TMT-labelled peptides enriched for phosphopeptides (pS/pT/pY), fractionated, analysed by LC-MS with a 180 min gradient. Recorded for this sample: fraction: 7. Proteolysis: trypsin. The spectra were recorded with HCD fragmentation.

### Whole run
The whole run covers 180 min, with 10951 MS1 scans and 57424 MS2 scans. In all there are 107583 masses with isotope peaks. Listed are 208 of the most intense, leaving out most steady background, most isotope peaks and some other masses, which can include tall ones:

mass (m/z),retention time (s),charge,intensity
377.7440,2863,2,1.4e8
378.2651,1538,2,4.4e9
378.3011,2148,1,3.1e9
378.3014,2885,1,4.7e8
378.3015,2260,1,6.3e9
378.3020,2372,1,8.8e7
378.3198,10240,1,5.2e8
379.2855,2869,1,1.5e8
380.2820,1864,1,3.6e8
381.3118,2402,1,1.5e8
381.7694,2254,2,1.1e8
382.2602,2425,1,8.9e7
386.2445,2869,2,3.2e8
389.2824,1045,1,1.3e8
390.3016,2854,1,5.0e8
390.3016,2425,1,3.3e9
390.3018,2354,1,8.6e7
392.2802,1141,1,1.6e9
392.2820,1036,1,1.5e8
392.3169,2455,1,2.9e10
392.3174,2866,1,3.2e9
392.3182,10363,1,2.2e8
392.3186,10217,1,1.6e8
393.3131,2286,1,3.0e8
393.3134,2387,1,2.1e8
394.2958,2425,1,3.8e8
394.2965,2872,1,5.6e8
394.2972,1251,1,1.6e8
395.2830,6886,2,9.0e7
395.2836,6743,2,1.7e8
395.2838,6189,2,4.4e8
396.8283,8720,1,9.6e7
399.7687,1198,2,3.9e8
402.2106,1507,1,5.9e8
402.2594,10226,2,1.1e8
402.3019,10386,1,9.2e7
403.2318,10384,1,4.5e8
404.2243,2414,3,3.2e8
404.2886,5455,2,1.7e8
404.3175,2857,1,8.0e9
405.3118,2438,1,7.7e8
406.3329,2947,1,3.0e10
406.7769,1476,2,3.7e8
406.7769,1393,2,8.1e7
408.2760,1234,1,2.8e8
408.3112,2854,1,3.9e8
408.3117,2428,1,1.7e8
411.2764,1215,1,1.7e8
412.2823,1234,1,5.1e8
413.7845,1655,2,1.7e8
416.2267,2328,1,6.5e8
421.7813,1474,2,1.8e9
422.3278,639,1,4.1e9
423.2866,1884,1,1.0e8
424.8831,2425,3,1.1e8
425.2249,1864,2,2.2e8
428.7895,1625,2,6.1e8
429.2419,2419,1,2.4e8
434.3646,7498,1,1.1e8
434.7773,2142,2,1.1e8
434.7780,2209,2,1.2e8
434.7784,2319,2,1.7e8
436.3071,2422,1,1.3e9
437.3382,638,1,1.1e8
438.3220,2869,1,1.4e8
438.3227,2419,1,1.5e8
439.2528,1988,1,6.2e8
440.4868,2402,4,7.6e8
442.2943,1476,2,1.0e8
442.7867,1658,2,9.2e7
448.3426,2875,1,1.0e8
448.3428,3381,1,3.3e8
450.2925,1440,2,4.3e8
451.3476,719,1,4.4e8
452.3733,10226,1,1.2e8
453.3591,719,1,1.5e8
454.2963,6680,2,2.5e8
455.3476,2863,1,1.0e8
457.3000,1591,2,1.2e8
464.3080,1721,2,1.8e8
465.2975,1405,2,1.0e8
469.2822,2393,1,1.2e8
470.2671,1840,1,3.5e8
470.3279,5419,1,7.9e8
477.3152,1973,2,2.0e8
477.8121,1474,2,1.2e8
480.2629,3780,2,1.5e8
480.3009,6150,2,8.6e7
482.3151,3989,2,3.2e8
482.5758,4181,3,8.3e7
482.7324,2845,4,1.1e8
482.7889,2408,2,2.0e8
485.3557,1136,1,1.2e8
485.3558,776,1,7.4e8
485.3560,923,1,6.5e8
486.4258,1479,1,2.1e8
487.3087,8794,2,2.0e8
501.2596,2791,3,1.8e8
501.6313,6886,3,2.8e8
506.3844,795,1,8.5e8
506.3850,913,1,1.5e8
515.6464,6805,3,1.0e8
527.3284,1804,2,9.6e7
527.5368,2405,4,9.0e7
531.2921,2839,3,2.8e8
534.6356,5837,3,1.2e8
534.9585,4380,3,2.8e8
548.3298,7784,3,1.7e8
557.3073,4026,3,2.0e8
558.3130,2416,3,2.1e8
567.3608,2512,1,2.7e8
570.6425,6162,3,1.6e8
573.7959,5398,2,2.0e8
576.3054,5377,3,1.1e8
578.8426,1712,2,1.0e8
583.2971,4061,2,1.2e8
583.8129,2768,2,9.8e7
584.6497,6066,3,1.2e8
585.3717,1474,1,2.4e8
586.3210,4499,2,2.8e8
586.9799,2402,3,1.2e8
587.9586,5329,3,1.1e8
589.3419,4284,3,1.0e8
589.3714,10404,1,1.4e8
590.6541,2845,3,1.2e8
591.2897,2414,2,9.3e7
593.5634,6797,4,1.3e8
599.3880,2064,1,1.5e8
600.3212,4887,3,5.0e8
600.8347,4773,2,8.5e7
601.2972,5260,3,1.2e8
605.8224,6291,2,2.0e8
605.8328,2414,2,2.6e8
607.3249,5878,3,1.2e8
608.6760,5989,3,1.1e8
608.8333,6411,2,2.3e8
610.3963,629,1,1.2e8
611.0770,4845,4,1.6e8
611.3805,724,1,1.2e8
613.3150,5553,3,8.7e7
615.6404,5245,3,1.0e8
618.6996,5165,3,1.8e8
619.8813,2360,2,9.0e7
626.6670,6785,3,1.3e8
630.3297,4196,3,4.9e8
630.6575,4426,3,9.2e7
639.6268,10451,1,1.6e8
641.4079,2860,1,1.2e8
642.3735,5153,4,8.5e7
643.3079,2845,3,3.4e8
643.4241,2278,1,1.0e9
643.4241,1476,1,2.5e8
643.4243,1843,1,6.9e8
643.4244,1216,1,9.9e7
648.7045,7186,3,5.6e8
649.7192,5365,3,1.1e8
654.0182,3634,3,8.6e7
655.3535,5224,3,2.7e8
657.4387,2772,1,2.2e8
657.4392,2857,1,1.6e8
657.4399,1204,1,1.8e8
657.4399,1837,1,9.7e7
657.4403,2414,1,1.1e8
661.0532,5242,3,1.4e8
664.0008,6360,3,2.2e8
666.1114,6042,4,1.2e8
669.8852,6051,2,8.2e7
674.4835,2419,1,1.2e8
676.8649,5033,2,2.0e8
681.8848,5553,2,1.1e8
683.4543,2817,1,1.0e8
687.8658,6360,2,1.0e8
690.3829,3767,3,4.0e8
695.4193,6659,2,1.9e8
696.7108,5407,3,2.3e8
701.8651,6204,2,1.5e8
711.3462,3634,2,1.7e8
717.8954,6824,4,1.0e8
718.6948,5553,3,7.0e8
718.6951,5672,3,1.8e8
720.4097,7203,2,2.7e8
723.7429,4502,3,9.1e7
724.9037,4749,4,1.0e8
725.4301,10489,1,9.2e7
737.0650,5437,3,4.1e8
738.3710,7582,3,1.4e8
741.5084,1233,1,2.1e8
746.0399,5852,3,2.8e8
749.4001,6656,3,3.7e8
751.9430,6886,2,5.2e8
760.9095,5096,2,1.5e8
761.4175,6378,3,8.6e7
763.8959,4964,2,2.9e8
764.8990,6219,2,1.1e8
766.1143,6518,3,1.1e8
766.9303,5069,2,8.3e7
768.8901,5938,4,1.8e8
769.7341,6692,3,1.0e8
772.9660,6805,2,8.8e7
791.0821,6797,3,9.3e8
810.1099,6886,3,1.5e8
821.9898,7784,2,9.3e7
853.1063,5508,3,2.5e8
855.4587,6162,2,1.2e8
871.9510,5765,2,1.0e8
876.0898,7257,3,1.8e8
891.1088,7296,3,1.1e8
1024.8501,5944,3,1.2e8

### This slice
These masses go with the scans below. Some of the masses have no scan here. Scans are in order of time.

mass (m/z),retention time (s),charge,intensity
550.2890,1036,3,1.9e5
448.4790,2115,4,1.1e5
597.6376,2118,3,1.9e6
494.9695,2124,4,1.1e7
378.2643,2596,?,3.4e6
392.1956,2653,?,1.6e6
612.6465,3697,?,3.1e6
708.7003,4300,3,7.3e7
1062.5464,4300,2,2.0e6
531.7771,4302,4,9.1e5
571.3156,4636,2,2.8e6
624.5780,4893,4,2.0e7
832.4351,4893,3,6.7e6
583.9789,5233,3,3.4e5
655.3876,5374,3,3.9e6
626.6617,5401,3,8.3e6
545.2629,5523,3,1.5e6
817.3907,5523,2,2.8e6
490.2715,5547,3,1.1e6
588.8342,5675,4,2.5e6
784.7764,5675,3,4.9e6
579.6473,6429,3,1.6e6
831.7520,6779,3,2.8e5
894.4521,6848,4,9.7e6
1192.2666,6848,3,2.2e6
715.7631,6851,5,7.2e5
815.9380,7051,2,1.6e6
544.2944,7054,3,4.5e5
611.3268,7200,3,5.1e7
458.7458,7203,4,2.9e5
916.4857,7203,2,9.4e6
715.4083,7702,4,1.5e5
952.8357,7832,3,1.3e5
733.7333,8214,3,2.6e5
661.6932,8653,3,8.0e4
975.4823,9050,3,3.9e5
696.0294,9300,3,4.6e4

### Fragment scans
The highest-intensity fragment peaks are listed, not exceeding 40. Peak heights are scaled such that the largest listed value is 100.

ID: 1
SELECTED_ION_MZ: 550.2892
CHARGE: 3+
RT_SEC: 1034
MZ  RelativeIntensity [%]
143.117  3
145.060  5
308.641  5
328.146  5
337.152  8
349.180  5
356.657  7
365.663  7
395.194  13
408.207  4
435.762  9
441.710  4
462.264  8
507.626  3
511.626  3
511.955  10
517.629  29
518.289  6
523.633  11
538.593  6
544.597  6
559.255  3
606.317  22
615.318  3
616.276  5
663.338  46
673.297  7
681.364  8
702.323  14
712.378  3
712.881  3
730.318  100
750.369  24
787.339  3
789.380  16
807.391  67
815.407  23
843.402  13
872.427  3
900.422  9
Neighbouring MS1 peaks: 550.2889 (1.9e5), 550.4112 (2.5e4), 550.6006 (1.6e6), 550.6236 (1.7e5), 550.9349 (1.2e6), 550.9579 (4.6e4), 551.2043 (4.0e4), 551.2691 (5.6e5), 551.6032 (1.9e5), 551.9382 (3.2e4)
Proposed sequence: [+304.2071]-RRPS[+79.9663]SPAPGPSR
Confidence: outside chance
Marked peaks: 517.63 is prec-H3PO4^3+, 435.76 is b5-H3PO4^2+, 681.36 is y7

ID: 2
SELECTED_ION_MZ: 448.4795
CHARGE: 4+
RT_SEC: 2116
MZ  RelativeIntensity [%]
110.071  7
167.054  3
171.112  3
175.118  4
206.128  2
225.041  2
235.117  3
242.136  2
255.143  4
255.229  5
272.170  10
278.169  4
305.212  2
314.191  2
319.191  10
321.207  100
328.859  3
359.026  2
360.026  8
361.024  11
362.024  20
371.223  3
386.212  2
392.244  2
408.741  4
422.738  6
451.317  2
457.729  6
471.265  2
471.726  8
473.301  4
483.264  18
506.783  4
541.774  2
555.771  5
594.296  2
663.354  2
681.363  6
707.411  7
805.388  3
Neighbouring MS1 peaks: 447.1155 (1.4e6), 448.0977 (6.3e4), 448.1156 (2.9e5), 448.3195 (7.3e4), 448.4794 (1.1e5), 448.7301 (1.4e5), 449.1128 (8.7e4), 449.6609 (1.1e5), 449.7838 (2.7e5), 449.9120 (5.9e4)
Proposed sequence: [+304.2071]-VS[+79.9663]PHHPAPTPNPR
Confidence: probable
Marked peaks: 483.26 is y4, 272.17 is y2, 471.73 is b5^2+, 110.07 is immonium H, 707.41 is b4-H3PO4, 422.74 is b5-H3PO4^2+, 681.36 is y6, 555.77 is b7^2+, 473.30 is b2-H3PO4, 506.78 is b7-H3PO4^2+, 255.14 is y2-NH3, 175.12 is y1, 805.39 is b4, 386.21 is y3, 305.21 is cleaved tag, 471.27 is b6-H3PO4^2+, 242.14 is y4^2+, 663.35 is y6-H2O

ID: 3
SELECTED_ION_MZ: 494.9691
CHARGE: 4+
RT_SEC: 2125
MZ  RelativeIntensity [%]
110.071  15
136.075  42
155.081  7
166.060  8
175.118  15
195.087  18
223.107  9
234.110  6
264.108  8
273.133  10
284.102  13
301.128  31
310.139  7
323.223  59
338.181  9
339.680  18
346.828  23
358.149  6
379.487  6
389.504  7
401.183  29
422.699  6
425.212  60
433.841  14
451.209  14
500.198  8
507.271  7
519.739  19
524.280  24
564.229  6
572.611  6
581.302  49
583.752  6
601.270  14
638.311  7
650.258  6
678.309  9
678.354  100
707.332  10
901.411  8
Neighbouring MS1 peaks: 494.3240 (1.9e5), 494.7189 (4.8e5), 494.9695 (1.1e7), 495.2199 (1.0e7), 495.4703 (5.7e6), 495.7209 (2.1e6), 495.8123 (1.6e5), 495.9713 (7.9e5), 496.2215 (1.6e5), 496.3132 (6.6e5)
Proposed sequence: [+304.2071]-YHGHS[+79.9663]MSDPGVSYR
Confidence: uncertain
Lower-ranked matches: [+304.2071]-YHGHSMS[+79.9663]DPGVSYR - outside chance; [+304.2071]-Y[+79.9663]HGHSMSDPGVSYR - outside chance
Positional isomers that this scan does not fully resolve.
Marked peaks (first sequence): 678.35 is y6, 425.21 is y3, 581.30 is y5, 136.08 is immonium Y, 524.28 is y4, 339.68 is y6^2+, 195.09 is int HG, 175.12 is y1, 110.07 is immonium H, 433.84 is b8^3+, 601.27 is b8-H3PO4^2+, 678.31 is b10-H3PO4^2+, 338.18 is y2, 155.08 is int PG, 650.26 is b8^2+

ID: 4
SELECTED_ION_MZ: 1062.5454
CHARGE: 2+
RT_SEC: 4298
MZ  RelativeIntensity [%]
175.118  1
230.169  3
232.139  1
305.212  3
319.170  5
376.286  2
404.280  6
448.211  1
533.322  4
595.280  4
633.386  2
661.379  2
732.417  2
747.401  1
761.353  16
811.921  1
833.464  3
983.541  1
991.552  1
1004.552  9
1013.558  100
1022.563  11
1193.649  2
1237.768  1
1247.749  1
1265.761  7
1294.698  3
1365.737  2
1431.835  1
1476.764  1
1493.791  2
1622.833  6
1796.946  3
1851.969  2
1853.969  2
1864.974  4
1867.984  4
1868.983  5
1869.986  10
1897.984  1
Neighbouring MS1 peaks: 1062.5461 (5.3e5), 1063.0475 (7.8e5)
Proposed sequence: [+304.2071]-VEQATK[+304.2071]PS[+79.9663]FESGR
Confidence: secure
Marked peaks: 1013.56 is prec-H3PO4^2+, 761.35 is y7-H3PO4, 1265.76 is b6, 404.28 is b1, 1622.83 is y12-H3PO4, 319.17 is y3, 533.32 is b2, 595.28 is y5, 1294.70 is y9-H3PO4, 833.46 is b5, 305.21 is cleaved tag, 661.38 is b3, 633.39 is b6^2+, 732.42 is b4, 1493.79 is y11-H3PO4, 1193.65 is y8-H3PO4, 1365.74 is y10-H3PO4, 376.29 is a1, 1247.75 is b6-H2O, 811.92 is y12-H3PO4^2+, 1237.77 is a6, 448.21 is y4, 175.12 is y1, 232.14 is y2, 1431.84 is b8-H3PO4, 747.40 is y11-H3PO4^2+

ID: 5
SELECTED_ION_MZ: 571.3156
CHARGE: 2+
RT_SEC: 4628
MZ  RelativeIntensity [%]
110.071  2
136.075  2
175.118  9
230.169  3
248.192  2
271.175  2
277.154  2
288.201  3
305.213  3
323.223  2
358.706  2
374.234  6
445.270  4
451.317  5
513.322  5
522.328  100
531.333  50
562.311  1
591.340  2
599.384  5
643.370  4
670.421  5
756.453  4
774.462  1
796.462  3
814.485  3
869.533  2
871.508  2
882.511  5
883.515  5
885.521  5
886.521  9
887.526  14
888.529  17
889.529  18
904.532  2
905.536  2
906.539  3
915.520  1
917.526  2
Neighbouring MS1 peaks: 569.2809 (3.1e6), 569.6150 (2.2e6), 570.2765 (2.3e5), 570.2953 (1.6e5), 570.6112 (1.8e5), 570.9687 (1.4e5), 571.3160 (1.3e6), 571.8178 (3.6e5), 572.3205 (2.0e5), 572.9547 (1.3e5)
Proposed sequence: [+304.2071]-S[+79.9663]APTLIR
Confidence: probable
Lower-ranked matches: [+304.2071]-S[+79.9663]APTLLR - outside chance
The I/L forms fit the peaks equally well.
Marked peaks (first sequence): 522.33 is prec-H3PO4^2+, 175.12 is y1, 670.42 is y6, 599.38 is y5, 445.27 is b2-H3PO4, 756.45 is b5-H3PO4, 643.37 is b4-H3PO4, 305.21 is cleaved tag, 288.20 is y2, 869.53 is b6-H3PO4, 271.18 is y2-NH3, 562.31 is prec-H2O^2+

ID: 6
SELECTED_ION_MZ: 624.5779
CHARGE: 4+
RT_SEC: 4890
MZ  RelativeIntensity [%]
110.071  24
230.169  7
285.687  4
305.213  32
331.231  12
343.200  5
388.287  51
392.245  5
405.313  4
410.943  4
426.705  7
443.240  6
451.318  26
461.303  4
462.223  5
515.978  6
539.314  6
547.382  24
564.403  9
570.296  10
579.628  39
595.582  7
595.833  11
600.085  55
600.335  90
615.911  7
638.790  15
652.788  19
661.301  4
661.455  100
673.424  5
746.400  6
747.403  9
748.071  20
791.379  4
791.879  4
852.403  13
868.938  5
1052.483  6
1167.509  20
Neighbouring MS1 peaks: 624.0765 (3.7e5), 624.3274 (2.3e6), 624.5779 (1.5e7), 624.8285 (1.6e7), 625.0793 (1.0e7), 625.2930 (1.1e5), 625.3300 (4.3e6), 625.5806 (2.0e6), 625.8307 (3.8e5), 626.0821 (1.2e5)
Proposed sequence: [+304.2071]-SFES[+79.9663]DAEDHK[+304.2071]PLK[+304.2071]
Confidence: probable
Marked peaks: 661.46 is y3, 600.34 is prec-H3PO4^4+ isotope, 600.09 is prec-H3PO4^4+, 305.21 is cleaved tag, 451.32 is y1, 547.38 is y4^2+, 110.07 is immonium H, 1167.51 is b8-H3PO4, 652.79 is b9-H3PO4^2+, 852.40 is b5-H3PO4, 331.23 is y3^2+, 564.40 is y2, 615.91 is y5^2+, 539.31 is b2, 515.98 is y8^3+, 1052.48 is b7-H3PO4, 392.25 is b1, 868.94 is b10-H3PO4^2+, 673.42 is y6^2+, 410.94 is y5^3+

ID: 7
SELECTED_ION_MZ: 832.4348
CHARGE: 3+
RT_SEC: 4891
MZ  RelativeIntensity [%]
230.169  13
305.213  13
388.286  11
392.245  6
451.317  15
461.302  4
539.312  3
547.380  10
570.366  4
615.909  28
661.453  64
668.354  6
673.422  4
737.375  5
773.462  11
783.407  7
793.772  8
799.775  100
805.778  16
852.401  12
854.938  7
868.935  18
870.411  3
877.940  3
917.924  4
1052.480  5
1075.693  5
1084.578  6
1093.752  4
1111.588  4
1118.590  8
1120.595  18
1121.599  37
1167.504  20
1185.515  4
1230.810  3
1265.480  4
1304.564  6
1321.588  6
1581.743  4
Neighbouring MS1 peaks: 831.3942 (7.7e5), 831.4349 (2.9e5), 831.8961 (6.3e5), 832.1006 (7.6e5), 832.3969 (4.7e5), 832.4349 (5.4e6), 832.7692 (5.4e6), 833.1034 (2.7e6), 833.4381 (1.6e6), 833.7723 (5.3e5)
Same neutral mass as scan 6, in a different charge state and at about the same time. Recurring here: scan 6's b1, b2, y1, y3, y4^2+, y5^2+ and y6^2+.
Proposed sequence: [+304.2071]-SFES[+79.9663]DAEDHK[+304.2071]PLK[+304.2071]
Confidence: secure
Marked peaks: 799.78 is prec-H3PO4^3+, 661.45 is y3, 615.91 is y5^2+, 1167.50 is b8-H3PO4, 868.94 is b10-H3PO4^2+, 451.32 is y1, 305.21 is cleaved tag, 852.40 is b5-H3PO4, 773.46 is y8^2+, 547.38 is y4^2+, 668.35 is b3, 1304.56 is b9-H3PO4, 392.25 is b1, 737.38 is b4-H3PO4, 1052.48 is b7-H3PO4, 673.42 is y6^2+, 1093.75 is y4, 570.37 is int HK[+304.2071], 917.92 is b10^2+, 1265.48 is b8, 539.31 is b2, 1230.81 is y5

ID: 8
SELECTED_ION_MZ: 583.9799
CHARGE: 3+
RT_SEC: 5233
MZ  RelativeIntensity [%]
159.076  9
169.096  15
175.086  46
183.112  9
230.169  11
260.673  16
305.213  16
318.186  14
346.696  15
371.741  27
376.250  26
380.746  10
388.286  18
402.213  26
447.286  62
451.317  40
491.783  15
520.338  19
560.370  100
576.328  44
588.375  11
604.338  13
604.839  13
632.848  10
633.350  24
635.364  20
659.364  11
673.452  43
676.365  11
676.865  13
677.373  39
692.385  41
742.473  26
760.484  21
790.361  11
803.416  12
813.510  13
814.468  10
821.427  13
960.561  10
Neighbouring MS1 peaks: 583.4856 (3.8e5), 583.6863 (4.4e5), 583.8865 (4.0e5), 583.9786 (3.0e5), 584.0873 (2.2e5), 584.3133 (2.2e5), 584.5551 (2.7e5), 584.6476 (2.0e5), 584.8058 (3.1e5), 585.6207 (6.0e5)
Proposed sequence: [+304.2071]-AAIISAEGDS[+79.9663]K[+304.2071]
Confidence: secure
Marked peaks: 560.37 is b3, 447.29 is b2, 673.45 is b4, 692.39 is y4-H3PO4, 451.32 is y1, 742.47 is b5-H2O, 376.25 is b1, 760.48 is b5, 635.36 is y3-H3PO4, 520.34 is y2-H3PO4, 260.67 is y2-H3PO4^2+, 305.21 is cleaved tag, 346.70 is y4-H3PO4^2+, 318.19 is y3-H3PO4^2+, 813.51 is b6-H2O, 821.43 is y5-H3PO4, 790.36 is y4, 960.56 is b7, 159.08 is int SA

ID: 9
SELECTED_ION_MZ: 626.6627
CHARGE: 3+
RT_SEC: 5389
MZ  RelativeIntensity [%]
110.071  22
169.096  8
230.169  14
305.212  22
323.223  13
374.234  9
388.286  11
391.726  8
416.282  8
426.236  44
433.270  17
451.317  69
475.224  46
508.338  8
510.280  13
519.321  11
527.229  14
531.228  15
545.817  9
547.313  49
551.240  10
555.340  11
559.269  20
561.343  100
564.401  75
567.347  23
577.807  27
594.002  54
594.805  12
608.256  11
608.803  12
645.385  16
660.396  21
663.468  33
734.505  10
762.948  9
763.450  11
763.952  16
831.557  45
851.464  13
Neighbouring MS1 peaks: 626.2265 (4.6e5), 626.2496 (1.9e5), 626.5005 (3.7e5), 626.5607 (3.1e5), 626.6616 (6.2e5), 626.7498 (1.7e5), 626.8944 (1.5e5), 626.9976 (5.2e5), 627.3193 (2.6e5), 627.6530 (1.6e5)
Proposed sequence: [+304.2071]-S[+79.9663]LGTHS[+79.9663]PAVLK[+304.2071]
Confidence: favoured
Lower-ranked matches: [+304.2071]-SLGT[+79.9663]HS[+79.9663]PAVLK[+304.2071] - outside chance
Positional isomers that this scan does not fully resolve.
Marked peaks (first sequence): 564.40 is y2, 451.32 is y1, 594.00 is prec-H3PO4^3+, 475.22 is b6-H3PO4^2+, 831.56 is y5, 663.47 is y3, 110.07 is immonium H, 305.21 is cleaved tag, 559.27 is b8-H3PO4^2+, 645.39 is b4-H3PO4, 608.80 is b9-H3PO4^2+, 519.32 is y7-H3PO4^2+, 608.26 is b8^2+, 734.51 is y4, 169.10 is int PA, 391.73 is b5-H3PO4^2+, 416.28 is y5^2+

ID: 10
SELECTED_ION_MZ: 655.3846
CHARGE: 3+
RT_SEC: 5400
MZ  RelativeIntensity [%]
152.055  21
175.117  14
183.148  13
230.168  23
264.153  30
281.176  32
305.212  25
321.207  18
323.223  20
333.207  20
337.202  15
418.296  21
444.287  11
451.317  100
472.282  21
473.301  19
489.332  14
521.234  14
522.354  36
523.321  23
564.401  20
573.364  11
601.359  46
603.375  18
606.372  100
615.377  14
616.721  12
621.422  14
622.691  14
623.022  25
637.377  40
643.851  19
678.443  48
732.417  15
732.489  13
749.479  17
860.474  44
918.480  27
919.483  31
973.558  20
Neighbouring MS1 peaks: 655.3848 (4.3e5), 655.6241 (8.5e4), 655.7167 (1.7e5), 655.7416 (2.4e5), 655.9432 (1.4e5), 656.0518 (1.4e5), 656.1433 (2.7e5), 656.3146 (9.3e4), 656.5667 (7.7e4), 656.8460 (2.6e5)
Proposed sequence: [+304.2071]-LANEQIQNAGGLK[+304.2071]
Confidence: secure
Marked peaks: 451.32 is y1, 678.44 is y4, 860.47 is b5, 305.21 is cleaved tag, 418.30 is b1, 973.56 is b6, 564.40 is y2, 603.38 is b3, 749.48 is y5, 732.42 is b4, 489.33 is b2, 621.42 is y3

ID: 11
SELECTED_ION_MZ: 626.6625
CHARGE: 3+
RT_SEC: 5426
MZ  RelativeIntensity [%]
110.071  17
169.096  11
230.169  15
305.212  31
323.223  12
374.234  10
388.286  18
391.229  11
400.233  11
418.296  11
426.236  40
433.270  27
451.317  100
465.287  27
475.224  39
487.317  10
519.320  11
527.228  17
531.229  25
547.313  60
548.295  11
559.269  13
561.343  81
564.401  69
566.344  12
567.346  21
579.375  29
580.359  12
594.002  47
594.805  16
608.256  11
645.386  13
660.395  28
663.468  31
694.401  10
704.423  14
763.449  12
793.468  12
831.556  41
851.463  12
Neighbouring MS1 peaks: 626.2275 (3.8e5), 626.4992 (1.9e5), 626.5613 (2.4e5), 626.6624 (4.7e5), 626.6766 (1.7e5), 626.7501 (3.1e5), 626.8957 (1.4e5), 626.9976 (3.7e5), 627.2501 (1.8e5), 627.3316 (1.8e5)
Proposed sequence: [+304.2071]-S[+79.9663]LGTHS[+79.9663]PAVLK[+304.2071]
Confidence: favoured
Lower-ranked matches: [+304.2071]-SLGT[+79.9663]HS[+79.9663]PAVLK[+304.2071] - outside chance
Positional isomers that this scan does not fully resolve.
Marked peaks (first sequence): 451.32 is y1, 564.40 is y2, 594.00 is prec-H3PO4^3+, 831.56 is y5, 475.22 is b6-H3PO4^2+, 663.47 is y3, 305.21 is cleaved tag, 110.07 is immonium H, 559.27 is b8-H3PO4^2+, 645.39 is b4-H3PO4, 519.32 is y7-H3PO4^2+, 608.26 is b8^2+, 169.10 is int PA, 487.32 is b2-H3PO4

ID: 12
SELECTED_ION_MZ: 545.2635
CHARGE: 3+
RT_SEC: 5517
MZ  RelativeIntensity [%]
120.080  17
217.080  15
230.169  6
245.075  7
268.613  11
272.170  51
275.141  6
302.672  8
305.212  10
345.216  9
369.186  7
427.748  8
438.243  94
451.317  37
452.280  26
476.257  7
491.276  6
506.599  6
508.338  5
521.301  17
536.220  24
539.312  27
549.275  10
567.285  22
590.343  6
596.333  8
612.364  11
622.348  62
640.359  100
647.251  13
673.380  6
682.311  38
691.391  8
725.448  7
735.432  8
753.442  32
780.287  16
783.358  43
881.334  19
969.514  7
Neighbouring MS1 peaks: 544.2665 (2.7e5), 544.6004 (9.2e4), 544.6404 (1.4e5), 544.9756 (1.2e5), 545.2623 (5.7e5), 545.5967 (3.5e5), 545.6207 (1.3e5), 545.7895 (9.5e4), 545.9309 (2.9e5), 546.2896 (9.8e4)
Proposed sequence: [+304.2071]-FSTLTDEPS[+79.9663]PR
Confidence: secure
Marked peaks: 640.36 is b3, 438.24 is y4-H3PO4, 622.35 is b3-H2O, 272.17 is y2, 783.36 is y7-H3PO4, 682.31 is y6-H3PO4, 753.44 is b4, 539.31 is b2, 452.28 is b1, 536.22 is y4, 567.29 is y5-H3PO4, 881.33 is y7, 120.08 is immonium F, 521.30 is b2-H2O, 780.29 is y6, 217.08 is int TD, 647.25 is y5-H2O, 268.61 is y4^2+, 612.36 is a3, 305.21 is cleaved tag, 735.43 is b4-H2O, 969.51 is b6, 245.08 is int DE, 725.45 is a4

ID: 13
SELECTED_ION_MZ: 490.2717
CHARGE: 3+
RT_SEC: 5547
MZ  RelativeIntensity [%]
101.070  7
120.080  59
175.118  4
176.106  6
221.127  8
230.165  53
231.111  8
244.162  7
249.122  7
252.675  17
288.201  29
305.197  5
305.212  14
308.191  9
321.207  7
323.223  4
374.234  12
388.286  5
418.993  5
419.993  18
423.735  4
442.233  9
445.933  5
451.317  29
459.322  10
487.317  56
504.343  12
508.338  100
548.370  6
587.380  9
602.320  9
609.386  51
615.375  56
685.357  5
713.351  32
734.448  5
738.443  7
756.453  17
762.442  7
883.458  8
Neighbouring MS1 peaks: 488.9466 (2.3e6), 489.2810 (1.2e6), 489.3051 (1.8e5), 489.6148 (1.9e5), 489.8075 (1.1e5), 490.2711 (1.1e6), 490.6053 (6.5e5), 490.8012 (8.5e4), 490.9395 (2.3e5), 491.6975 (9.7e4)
Proposed sequence: [+304.2071]-S[+79.9663]LQFTGK[+304.2071]
Confidence: secure
Marked peaks: 508.34 is y2, 120.08 is immonium F, 487.32 is b2-H3PO4, 615.38 is b3-H3PO4, 609.39 is y3, 713.35 is b3, 451.32 is y1, 756.45 is y4, 305.21 is cleaved tag, 221.13 is int FT-CO, 231.11 is int FT-H2O, 738.44 is y4-H2O, 249.12 is int FT, 101.07 is immonium Q, 762.44 is b4-H3PO4, 685.36 is a3, 305.20 is y3^2+

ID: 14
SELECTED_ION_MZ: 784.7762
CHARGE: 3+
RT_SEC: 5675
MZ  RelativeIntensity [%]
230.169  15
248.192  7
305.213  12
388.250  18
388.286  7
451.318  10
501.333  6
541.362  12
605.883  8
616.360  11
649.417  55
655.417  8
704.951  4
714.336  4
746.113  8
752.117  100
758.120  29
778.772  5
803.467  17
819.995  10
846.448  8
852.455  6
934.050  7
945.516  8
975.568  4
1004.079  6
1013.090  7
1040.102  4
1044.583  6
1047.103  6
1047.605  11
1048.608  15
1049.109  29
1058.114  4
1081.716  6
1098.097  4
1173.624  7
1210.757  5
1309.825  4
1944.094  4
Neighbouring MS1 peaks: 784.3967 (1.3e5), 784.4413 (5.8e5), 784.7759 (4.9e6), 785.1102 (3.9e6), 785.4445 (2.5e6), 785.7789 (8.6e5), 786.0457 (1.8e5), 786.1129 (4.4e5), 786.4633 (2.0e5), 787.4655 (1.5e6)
Proposed sequence: [+304.2071]-T[+79.9663]LDTEVVEK[+304.2071]PTK[+304.2071]
Confidence: secure
Marked peaks: 752.12 is prec-H3PO4^3+, 649.42 is y3, 803.47 is b9-H3PO4^2+, 541.36 is y4^2+, 305.21 is cleaved tag, 616.36 is b3-H3PO4, 820.00 is y9^2+, 451.32 is y1, 945.52 is b6-H3PO4, 655.42 is y6^2+, 846.45 is b5-H3PO4, 605.88 is y5^2+, 1173.62 is b8-H3PO4, 934.05 is y11^2+, 1044.58 is b7-H3PO4, 501.33 is b2-H3PO4, 1081.72 is y4, 852.46 is b9^2+, 1210.76 is y5, 778.77 is prec-H2O^3+, 714.34 is b3, 704.95 is y7^2+, 1309.83 is y6

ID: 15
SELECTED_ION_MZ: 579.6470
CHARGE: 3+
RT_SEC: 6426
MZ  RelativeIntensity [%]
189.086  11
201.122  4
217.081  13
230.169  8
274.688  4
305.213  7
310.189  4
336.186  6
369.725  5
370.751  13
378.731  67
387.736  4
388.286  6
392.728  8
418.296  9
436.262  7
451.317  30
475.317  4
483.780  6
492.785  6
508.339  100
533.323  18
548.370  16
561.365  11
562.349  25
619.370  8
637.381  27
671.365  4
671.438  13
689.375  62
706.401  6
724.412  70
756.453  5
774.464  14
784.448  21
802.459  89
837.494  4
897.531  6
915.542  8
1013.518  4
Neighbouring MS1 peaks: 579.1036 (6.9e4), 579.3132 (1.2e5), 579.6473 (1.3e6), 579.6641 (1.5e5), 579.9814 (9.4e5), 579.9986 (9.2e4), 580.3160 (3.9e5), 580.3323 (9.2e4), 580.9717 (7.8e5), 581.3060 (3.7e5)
Proposed sequence: [+304.2071]-LDSS[+79.9663]IISEGK[+304.2071]
Confidence: favoured
Lower-ranked matches: [+304.2071]-LDS[+79.9663]SIISEGK[+304.2071] - outside chance
Positional isomers that this scan does not fully resolve.
Marked peaks (first sequence): 508.34 is y2, 802.46 is b5-H3PO4, 724.41 is y4, 689.38 is b4-H3PO4, 451.32 is y1, 637.38 is y3, 533.32 is b2, 217.08 is int SE, 189.09 is int SE-CO, 418.30 is b1, 619.37 is y3-H2O, 915.54 is b6-H3PO4, 305.21 is cleaved tag, 706.40 is y4-H2O, 310.19 is y3-H2O^2+, 1013.52 is b6, 837.49 is y5, 201.12 is int IS

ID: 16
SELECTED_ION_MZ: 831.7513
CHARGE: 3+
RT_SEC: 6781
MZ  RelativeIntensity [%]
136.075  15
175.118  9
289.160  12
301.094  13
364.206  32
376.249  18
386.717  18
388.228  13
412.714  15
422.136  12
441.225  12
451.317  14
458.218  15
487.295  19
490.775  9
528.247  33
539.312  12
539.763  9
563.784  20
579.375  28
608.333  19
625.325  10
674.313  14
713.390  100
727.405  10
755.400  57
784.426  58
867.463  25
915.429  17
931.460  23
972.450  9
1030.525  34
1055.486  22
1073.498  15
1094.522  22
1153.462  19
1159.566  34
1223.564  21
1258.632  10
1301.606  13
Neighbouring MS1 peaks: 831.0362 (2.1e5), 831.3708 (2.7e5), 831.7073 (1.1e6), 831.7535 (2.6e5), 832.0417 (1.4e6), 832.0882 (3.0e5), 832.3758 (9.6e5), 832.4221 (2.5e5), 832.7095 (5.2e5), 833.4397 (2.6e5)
Proposed sequence: [+304.2071]-HVS[+79.9663]IQEAESYAESVGAK[+304.2071]
Confidence: uncertain
Marked peaks: 579.38 is y3, 931.46 is b5-H2O, 608.33 is y9^2+, 136.08 is immonium Y, 451.32 is y1, 674.31 is b9-H2O^2+, 490.78 is b6-H3PO4^2+, 539.76 is b6^2+

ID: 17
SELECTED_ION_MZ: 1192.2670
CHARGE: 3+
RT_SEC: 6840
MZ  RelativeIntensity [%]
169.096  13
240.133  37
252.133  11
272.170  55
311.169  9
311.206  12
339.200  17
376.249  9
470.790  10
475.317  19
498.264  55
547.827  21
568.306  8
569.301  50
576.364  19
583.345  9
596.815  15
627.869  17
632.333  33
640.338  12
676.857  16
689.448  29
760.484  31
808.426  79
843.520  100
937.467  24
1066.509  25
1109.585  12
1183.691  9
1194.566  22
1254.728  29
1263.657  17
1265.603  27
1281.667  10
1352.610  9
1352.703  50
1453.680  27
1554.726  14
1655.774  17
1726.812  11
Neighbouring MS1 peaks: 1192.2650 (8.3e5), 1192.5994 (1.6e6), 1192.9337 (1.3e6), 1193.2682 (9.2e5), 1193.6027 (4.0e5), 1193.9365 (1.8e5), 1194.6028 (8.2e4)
Proposed sequence: [+304.2071]-AVTIAT[+79.9663]PATAAPAAVSAATTTSAQEEPAAAPEPR
Confidence: secure
Marked peaks: 843.52 is b6-H3PO4, 808.43 is y8, 498.26 is y4, 272.17 is y2, 1352.70 is b11, 569.30 is y5, 240.13 is int AAP, 760.48 is b5, 689.45 is b4, 1254.73 is b11-H3PO4, 1265.60 is y12, 1453.68 is y14, 1066.51 is y10, 937.47 is y9, 1194.57 is y11, 475.32 is b2, 576.36 is b3, 1263.66 is b10-H2O, 339.20 is int PAAV, 1655.77 is y16, 1554.73 is y15, 169.10 is int PA, 640.34 is y6, 1109.59 is b8, 1726.81 is y17, 1281.67 is b10, 376.25 is b1, 311.17 is int AAPA, 1183.69 is b10-H3PO4

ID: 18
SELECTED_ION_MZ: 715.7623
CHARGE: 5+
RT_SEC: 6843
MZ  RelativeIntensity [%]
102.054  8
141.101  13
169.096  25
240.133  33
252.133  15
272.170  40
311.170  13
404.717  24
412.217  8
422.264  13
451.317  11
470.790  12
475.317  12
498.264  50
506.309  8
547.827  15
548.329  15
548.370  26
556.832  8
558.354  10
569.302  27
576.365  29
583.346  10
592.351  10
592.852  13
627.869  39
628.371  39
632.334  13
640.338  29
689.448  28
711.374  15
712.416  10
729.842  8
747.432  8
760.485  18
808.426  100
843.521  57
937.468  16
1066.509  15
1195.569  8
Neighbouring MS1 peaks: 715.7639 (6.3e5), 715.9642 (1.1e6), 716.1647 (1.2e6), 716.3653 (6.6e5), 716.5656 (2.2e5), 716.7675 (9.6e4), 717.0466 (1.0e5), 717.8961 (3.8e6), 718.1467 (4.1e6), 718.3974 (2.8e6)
The same neutral mass as scan 17, at another charge and at about the same time. The peaks in common include that scan's b5, y2, y4, y5, y6, y8, y9 and y10.
Proposed sequence: [+304.2071]-AVTIAT[+79.9663]PATAAPAAVSAATTTSAQEEPAAAPEPR
Confidence: probable
Marked peaks: 808.43 is y8, 843.52 is b6-H3PO4, 498.26 is y4, 272.17 is y2, 240.13 is int AAP, 640.34 is y6, 576.37 is b3, 689.45 is b4, 569.30 is y5, 548.37 is a3, 169.10 is int PA, 404.72 is y8^2+, 760.49 is b5, 937.47 is y9, 711.37 is y7, 1066.51 is y10, 311.17 is int AAPA, 141.10 is int PA-CO, 475.32 is b2, 558.35 is b3-H2O, 102.05 is immonium E, 412.22 is int PATAA

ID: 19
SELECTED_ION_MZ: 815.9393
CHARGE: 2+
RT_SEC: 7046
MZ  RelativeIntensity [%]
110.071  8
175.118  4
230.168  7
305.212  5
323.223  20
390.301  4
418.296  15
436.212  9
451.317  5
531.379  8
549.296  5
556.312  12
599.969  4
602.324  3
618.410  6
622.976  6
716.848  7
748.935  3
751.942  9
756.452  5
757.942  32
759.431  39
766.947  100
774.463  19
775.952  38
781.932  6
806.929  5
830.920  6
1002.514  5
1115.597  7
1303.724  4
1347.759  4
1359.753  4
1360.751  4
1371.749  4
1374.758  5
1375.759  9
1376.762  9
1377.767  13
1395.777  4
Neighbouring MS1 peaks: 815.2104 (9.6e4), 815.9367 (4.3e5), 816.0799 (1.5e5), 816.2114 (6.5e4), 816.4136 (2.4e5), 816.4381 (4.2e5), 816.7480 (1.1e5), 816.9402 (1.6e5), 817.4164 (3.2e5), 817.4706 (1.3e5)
Proposed sequence: [+304.2071]-LLSSS[+79.9663]PLLSSSR
Confidence: probable
Lower-ranked matches: [+304.2071]-LLSS[+79.9663]SPLLSSSR - outside chance
Positional isomers that this scan does not fully resolve.
Marked peaks (first sequence): 766.95 is prec-H3PO4^2+, 759.43 is y7, 774.46 is b5-H3PO4, 418.30 is b1, 436.21 is y4, 531.38 is b2, 1115.60 is y11-H3PO4, 618.41 is b3, 1002.51 is y10-H3PO4, 305.21 is cleaved tag, 806.93 is prec-H2O^2+, 549.30 is y5, 390.30 is a1, 175.12 is y1

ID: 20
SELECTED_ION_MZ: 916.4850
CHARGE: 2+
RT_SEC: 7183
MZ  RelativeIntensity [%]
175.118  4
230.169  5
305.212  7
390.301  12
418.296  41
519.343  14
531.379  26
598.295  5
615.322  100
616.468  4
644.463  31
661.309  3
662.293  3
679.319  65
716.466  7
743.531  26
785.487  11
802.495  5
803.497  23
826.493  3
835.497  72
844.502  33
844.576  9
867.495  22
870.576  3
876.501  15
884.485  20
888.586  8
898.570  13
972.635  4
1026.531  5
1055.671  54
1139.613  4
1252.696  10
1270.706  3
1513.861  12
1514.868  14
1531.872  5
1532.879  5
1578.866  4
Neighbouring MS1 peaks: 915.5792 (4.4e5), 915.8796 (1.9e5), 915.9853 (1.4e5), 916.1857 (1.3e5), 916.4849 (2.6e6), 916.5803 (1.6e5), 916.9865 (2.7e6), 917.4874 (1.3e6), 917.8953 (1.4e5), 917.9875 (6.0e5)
Proposed sequence: [+304.2071]-ILIVTQT[+79.9663]PPYM[+15.9949]R
Confidence: secure
Marked peaks: 615.32 is y5-CH4SO, 679.32 is y5, 1055.67 is b7-H3PO4, 418.30 is b1, 644.46 is b3, 531.38 is b2, 743.53 is b4, 867.50 is prec-H3PO4^2+, 884.49 is prec-CH4SO^2+, 390.30 is a1, 844.58 is b5, 305.21 is cleaved tag, 972.64 is b6, 175.12 is y1, 616.47 is a3, 662.29 is y5-NH3

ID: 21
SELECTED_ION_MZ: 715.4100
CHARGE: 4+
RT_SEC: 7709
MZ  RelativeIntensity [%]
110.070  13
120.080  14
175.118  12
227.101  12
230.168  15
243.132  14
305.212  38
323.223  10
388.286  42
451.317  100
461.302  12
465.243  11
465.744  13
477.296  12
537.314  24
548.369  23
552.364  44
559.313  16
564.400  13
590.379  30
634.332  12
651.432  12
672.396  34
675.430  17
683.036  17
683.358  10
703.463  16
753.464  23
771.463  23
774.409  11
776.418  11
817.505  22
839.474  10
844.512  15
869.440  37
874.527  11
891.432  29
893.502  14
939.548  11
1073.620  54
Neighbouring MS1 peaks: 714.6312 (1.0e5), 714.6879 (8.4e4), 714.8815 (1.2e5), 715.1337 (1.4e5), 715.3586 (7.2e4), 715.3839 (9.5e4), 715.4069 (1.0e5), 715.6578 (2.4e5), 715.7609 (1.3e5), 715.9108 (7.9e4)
Proposed sequence: [+304.2071]-QGS[+79.9663]LVLEELK[+304.2071]PGSGPNLK[+304.2071]
Confidence: probable
Marked peaks: 451.32 is y1, 1073.62 is y8, 305.21 is cleaved tag, 869.44 is b5, 672.40 is b4-H3PO4, 537.31 is y8^2+, 771.46 is b5-H3PO4, 753.46 is y9^2+, 675.43 is int ELK[+304.2071], 559.31 is b3-H3PO4, 844.51 is b10-H3PO4^2+, 243.13 is int LE, 893.50 is b10^2+, 564.40 is y2, 874.53 is y11^2+

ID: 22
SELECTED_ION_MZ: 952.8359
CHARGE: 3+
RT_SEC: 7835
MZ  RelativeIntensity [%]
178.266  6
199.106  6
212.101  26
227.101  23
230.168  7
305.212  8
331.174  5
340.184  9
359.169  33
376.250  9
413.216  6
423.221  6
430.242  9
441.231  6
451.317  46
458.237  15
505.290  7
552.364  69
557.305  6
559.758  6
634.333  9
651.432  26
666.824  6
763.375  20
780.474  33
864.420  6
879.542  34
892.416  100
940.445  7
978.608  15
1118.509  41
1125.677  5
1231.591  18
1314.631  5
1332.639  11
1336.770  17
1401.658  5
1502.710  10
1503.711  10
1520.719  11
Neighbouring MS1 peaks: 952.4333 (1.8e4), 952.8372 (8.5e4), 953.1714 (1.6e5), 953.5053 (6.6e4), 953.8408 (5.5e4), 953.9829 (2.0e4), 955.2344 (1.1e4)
Proposed sequence: [+304.2071]-AEEQ[+0.9840]EPELTSTPNFVVEVTK[+304.2071]
Confidence: secure
Marked peaks: 892.42 is b5, 552.36 is y2, 451.32 is y1, 1118.51 is b7, 879.54 is y5, 780.47 is y4, 359.17 is int PNF, 212.10 is int PN, 651.43 is y3, 227.10 is int EP, 763.38 is b4, 1231.59 is b8, 1336.77 is y9, 458.24 is int PNFV, 978.61 is y6, 1520.72 is b11, 1332.64 is b9, 1503.71 is b11-H2O isotope, 1502.71 is b11-H2O, 634.33 is b3, 376.25 is b1, 340.18 is int PEL, 305.21 is cleaved tag, 505.29 is b2, 864.42 is a5, 557.31 is int PNFVV, 199.11 is int TP, 441.23 is int PELT, 1314.63 is b9-H2O, 1125.68 is y7, 1401.66 is b10-H2O

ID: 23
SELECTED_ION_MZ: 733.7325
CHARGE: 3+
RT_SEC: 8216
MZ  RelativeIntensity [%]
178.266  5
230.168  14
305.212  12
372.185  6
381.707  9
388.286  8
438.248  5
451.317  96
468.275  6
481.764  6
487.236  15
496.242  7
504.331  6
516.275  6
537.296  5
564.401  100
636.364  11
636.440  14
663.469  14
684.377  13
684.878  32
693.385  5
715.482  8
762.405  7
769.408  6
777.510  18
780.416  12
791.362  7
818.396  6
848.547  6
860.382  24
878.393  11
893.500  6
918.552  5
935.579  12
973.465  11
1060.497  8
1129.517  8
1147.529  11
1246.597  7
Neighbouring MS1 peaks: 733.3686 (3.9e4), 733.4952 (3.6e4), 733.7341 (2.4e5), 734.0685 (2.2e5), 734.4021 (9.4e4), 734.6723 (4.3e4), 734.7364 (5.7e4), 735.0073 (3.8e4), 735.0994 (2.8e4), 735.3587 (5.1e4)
Proposed sequence: [+304.2071]-YS[+79.9663]VGSLSSVSANVLK[+304.2071]
Confidence: secure
Marked peaks: 564.40 is y2, 451.32 is y1, 860.38 is b5-H2O, 777.51 is y4, 663.47 is y3, 935.58 is y6, 780.42 is b5-H3PO4, 305.21 is cleaved tag, 1147.53 is b8-H2O, 973.47 is b6-H2O, 878.39 is b5, 636.36 is b3-H3PO4, 1060.50 is b7-H2O, 791.36 is b4, 1246.60 is b9-H2O, 372.19 is int VSAN, 848.55 is y5, 893.50 is b6-H3PO4, 468.28 is b1, 918.55 is y6-NH3, 537.30 is b2-H3PO4, 693.39 is b4-H3PO4

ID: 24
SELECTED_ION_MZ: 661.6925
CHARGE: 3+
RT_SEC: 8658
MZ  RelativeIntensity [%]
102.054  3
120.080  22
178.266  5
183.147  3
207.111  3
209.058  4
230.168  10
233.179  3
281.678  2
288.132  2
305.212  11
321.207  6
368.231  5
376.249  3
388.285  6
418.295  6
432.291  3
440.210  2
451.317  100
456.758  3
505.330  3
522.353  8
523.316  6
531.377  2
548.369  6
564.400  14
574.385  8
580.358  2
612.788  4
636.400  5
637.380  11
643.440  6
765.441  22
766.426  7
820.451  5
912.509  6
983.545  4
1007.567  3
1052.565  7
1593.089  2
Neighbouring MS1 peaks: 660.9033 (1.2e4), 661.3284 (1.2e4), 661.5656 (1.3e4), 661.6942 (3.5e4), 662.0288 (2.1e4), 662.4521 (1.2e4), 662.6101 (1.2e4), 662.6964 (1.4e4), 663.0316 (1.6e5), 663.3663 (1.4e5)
Proposed sequence: [+304.2071]-AFIEFASFEDAK[+304.2071]
Confidence: secure
Marked peaks: 451.32 is y1, 120.08 is immonium F, 765.44 is b4, 305.21 is cleaved tag, 637.38 is y3, 522.35 is y2, 766.43 is y4, 1052.57 is b7-H2O, 523.32 is b2, 912.51 is b5, 636.40 is b3, 983.55 is b6, 102.05 is immonium E, 376.25 is b1, 505.33 is y2-NH3

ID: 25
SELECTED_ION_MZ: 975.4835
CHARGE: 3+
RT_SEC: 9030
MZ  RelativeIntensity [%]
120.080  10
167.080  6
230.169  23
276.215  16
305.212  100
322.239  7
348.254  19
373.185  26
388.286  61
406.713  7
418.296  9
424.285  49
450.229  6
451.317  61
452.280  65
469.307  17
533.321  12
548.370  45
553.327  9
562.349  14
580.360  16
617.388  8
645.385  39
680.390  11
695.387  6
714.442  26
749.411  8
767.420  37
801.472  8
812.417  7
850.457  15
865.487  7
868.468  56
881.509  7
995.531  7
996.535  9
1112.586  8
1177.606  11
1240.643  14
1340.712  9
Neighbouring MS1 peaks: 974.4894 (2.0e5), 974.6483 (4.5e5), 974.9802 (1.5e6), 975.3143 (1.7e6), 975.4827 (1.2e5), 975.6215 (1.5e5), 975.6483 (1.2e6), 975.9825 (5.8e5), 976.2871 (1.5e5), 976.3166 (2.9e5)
Proposed sequence: [+304.2071]-IDFSTPFQVEEVDDVSPS[+79.9663]PK[+304.2071]
Confidence: secure
Marked peaks: 305.21 is cleaved tag, 451.32 is y1, 868.47 is b5, 548.37 is y2, 767.42 is b4, 714.44 is y4-H3PO4, 373.19 is int PFQ, 850.46 is b5-H2O, 1240.64 is b8, 533.32 is b2, 680.39 is b3, 120.08 is immonium F, 418.30 is b1, 801.47 is y5-H3PO4, 617.39 is y3-H3PO4, 1112.59 is b7, 749.41 is b4-H2O, 812.42 is y4, 406.71 is y4^2+, 450.23 is y5^2+

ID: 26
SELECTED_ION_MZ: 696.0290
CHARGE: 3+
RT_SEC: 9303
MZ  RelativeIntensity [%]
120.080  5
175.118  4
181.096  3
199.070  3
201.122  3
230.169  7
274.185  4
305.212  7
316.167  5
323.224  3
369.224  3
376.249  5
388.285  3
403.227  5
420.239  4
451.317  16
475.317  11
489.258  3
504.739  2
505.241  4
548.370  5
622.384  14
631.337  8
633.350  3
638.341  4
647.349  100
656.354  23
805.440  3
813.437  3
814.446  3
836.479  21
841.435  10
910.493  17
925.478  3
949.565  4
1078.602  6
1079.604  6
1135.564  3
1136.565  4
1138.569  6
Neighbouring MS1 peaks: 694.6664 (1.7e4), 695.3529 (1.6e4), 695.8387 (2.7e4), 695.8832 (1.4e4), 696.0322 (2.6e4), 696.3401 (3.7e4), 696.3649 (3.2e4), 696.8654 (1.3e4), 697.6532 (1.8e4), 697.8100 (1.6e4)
Proposed sequence: [+304.2071]-AVFVDLEPT[+79.9663]VIDEVR
Confidence: secure
Marked peaks: 836.48 is b5, 910.49 is y8-H3PO4, 622.38 is b3, 475.32 is b2, 631.34 is y5, 305.21 is cleaved tag, 1079.60 is b7 isotope, 1078.60 is b7, 376.25 is b1, 120.08 is immonium F, 403.23 is y3, 175.12 is y1, 949.57 is b6, 274.19 is y2, 813.44 is y7-H3PO4, 504.74 is y8^2+

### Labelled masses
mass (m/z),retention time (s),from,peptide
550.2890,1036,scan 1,[+304.2071]-RRPS[+79.9663]SPAPGPSR (only a guess)
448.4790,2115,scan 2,[+304.2071]-VS[+79.9663]PHHPAPTPNPR
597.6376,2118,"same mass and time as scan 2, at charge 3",[+304.2071]-VS[+79.9663]PHHPAPTPNPR
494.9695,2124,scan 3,[+304.2071]-YHGHS[+79.9663]MSDPGVSYR (site uncertain)
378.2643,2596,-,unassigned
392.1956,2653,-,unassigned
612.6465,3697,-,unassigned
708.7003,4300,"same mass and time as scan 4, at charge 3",[+304.2071]-VEQATK[+304.2071]PS[+79.9663]FESGR
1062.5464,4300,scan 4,[+304.2071]-VEQATK[+304.2071]PS[+79.9663]FESGR
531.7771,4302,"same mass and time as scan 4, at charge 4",[+304.2071]-VEQATK[+304.2071]PS[+79.9663]FESGR
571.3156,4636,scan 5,[+304.2071]-S[+79.9663]APTLIR
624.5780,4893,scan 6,[+304.2071]-SFES[+79.9663]DAEDHK[+304.2071]PLK[+304.2071]
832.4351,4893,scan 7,[+304.2071]-SFES[+79.9663]DAEDHK[+304.2071]PLK[+304.2071]
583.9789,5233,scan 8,[+304.2071]-AAIISAEGDS[+79.9663]K[+304.2071]
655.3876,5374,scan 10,[+304.2071]-LANEQIQNAGGLK[+304.2071]
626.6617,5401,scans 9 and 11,[+304.2071]-S[+79.9663]LGTHS[+79.9663]PAVLK[+304.2071] (site uncertain)
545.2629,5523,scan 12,[+304.2071]-FSTLTDEPS[+79.9663]PR
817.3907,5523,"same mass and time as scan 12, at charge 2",[+304.2071]-FSTLTDEPS[+79.9663]PR
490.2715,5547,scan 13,[+304.2071]-S[+79.9663]LQFTGK[+304.2071]
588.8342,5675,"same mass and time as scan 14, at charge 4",[+304.2071]-T[+79.9663]LDTEVVEK[+304.2071]PTK[+304.2071]
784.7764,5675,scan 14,[+304.2071]-T[+79.9663]LDTEVVEK[+304.2071]PTK[+304.2071]
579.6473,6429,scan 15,[+304.2071]-LDSS[+79.9663]IISEGK[+304.2071] (site uncertain)
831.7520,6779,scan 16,[+304.2071]-HVS[+79.9663]IQEAESYAESVGAK[+304.2071] (only a guess)
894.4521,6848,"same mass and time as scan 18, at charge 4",[+304.2071]-AVTIAT[+79.9663]PATAAPAAVSAATTTSAQEEPAAAPEPR
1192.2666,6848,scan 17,[+304.2071]-AVTIAT[+79.9663]PATAAPAAVSAATTTSAQEEPAAAPEPR
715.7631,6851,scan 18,[+304.2071]-AVTIAT[+79.9663]PATAAPAAVSAATTTSAQEEPAAAPEPR
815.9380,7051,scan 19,[+304.2071]-LLSSS[+79.9663]PLLSSSR (site uncertain)
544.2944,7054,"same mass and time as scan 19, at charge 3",[+304.2071]-LLSSS[+79.9663]PLLSSSR (site uncertain)
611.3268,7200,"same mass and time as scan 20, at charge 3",[+304.2071]-ILIVTQT[+79.9663]PPYM[+15.9949]R
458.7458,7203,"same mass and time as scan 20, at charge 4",[+304.2071]-ILIVTQT[+79.9663]PPYM[+15.9949]R
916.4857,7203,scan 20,[+304.2071]-ILIVTQT[+79.9663]PPYM[+15.9949]R
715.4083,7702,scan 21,[+304.2071]-QGS[+79.9663]LVLEELK[+304.2071]PGSGPNLK[+304.2071]
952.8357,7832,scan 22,[+304.2071]-AEEQ[+0.9840]EPELTSTPNFVVEVTK[+304.2071]
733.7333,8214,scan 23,[+304.2071]-YS[+79.9663]VGSLSSVSANVLK[+304.2071]
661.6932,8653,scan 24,[+304.2071]-AFIEFASFEDAK[+304.2071]
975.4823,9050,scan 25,[+304.2071]-IDFSTPFQVEEVDDVSPS[+79.9663]PK[+304.2071]
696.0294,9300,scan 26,[+304.2071]-AVFVDLEPT[+79.9663]VIDEVR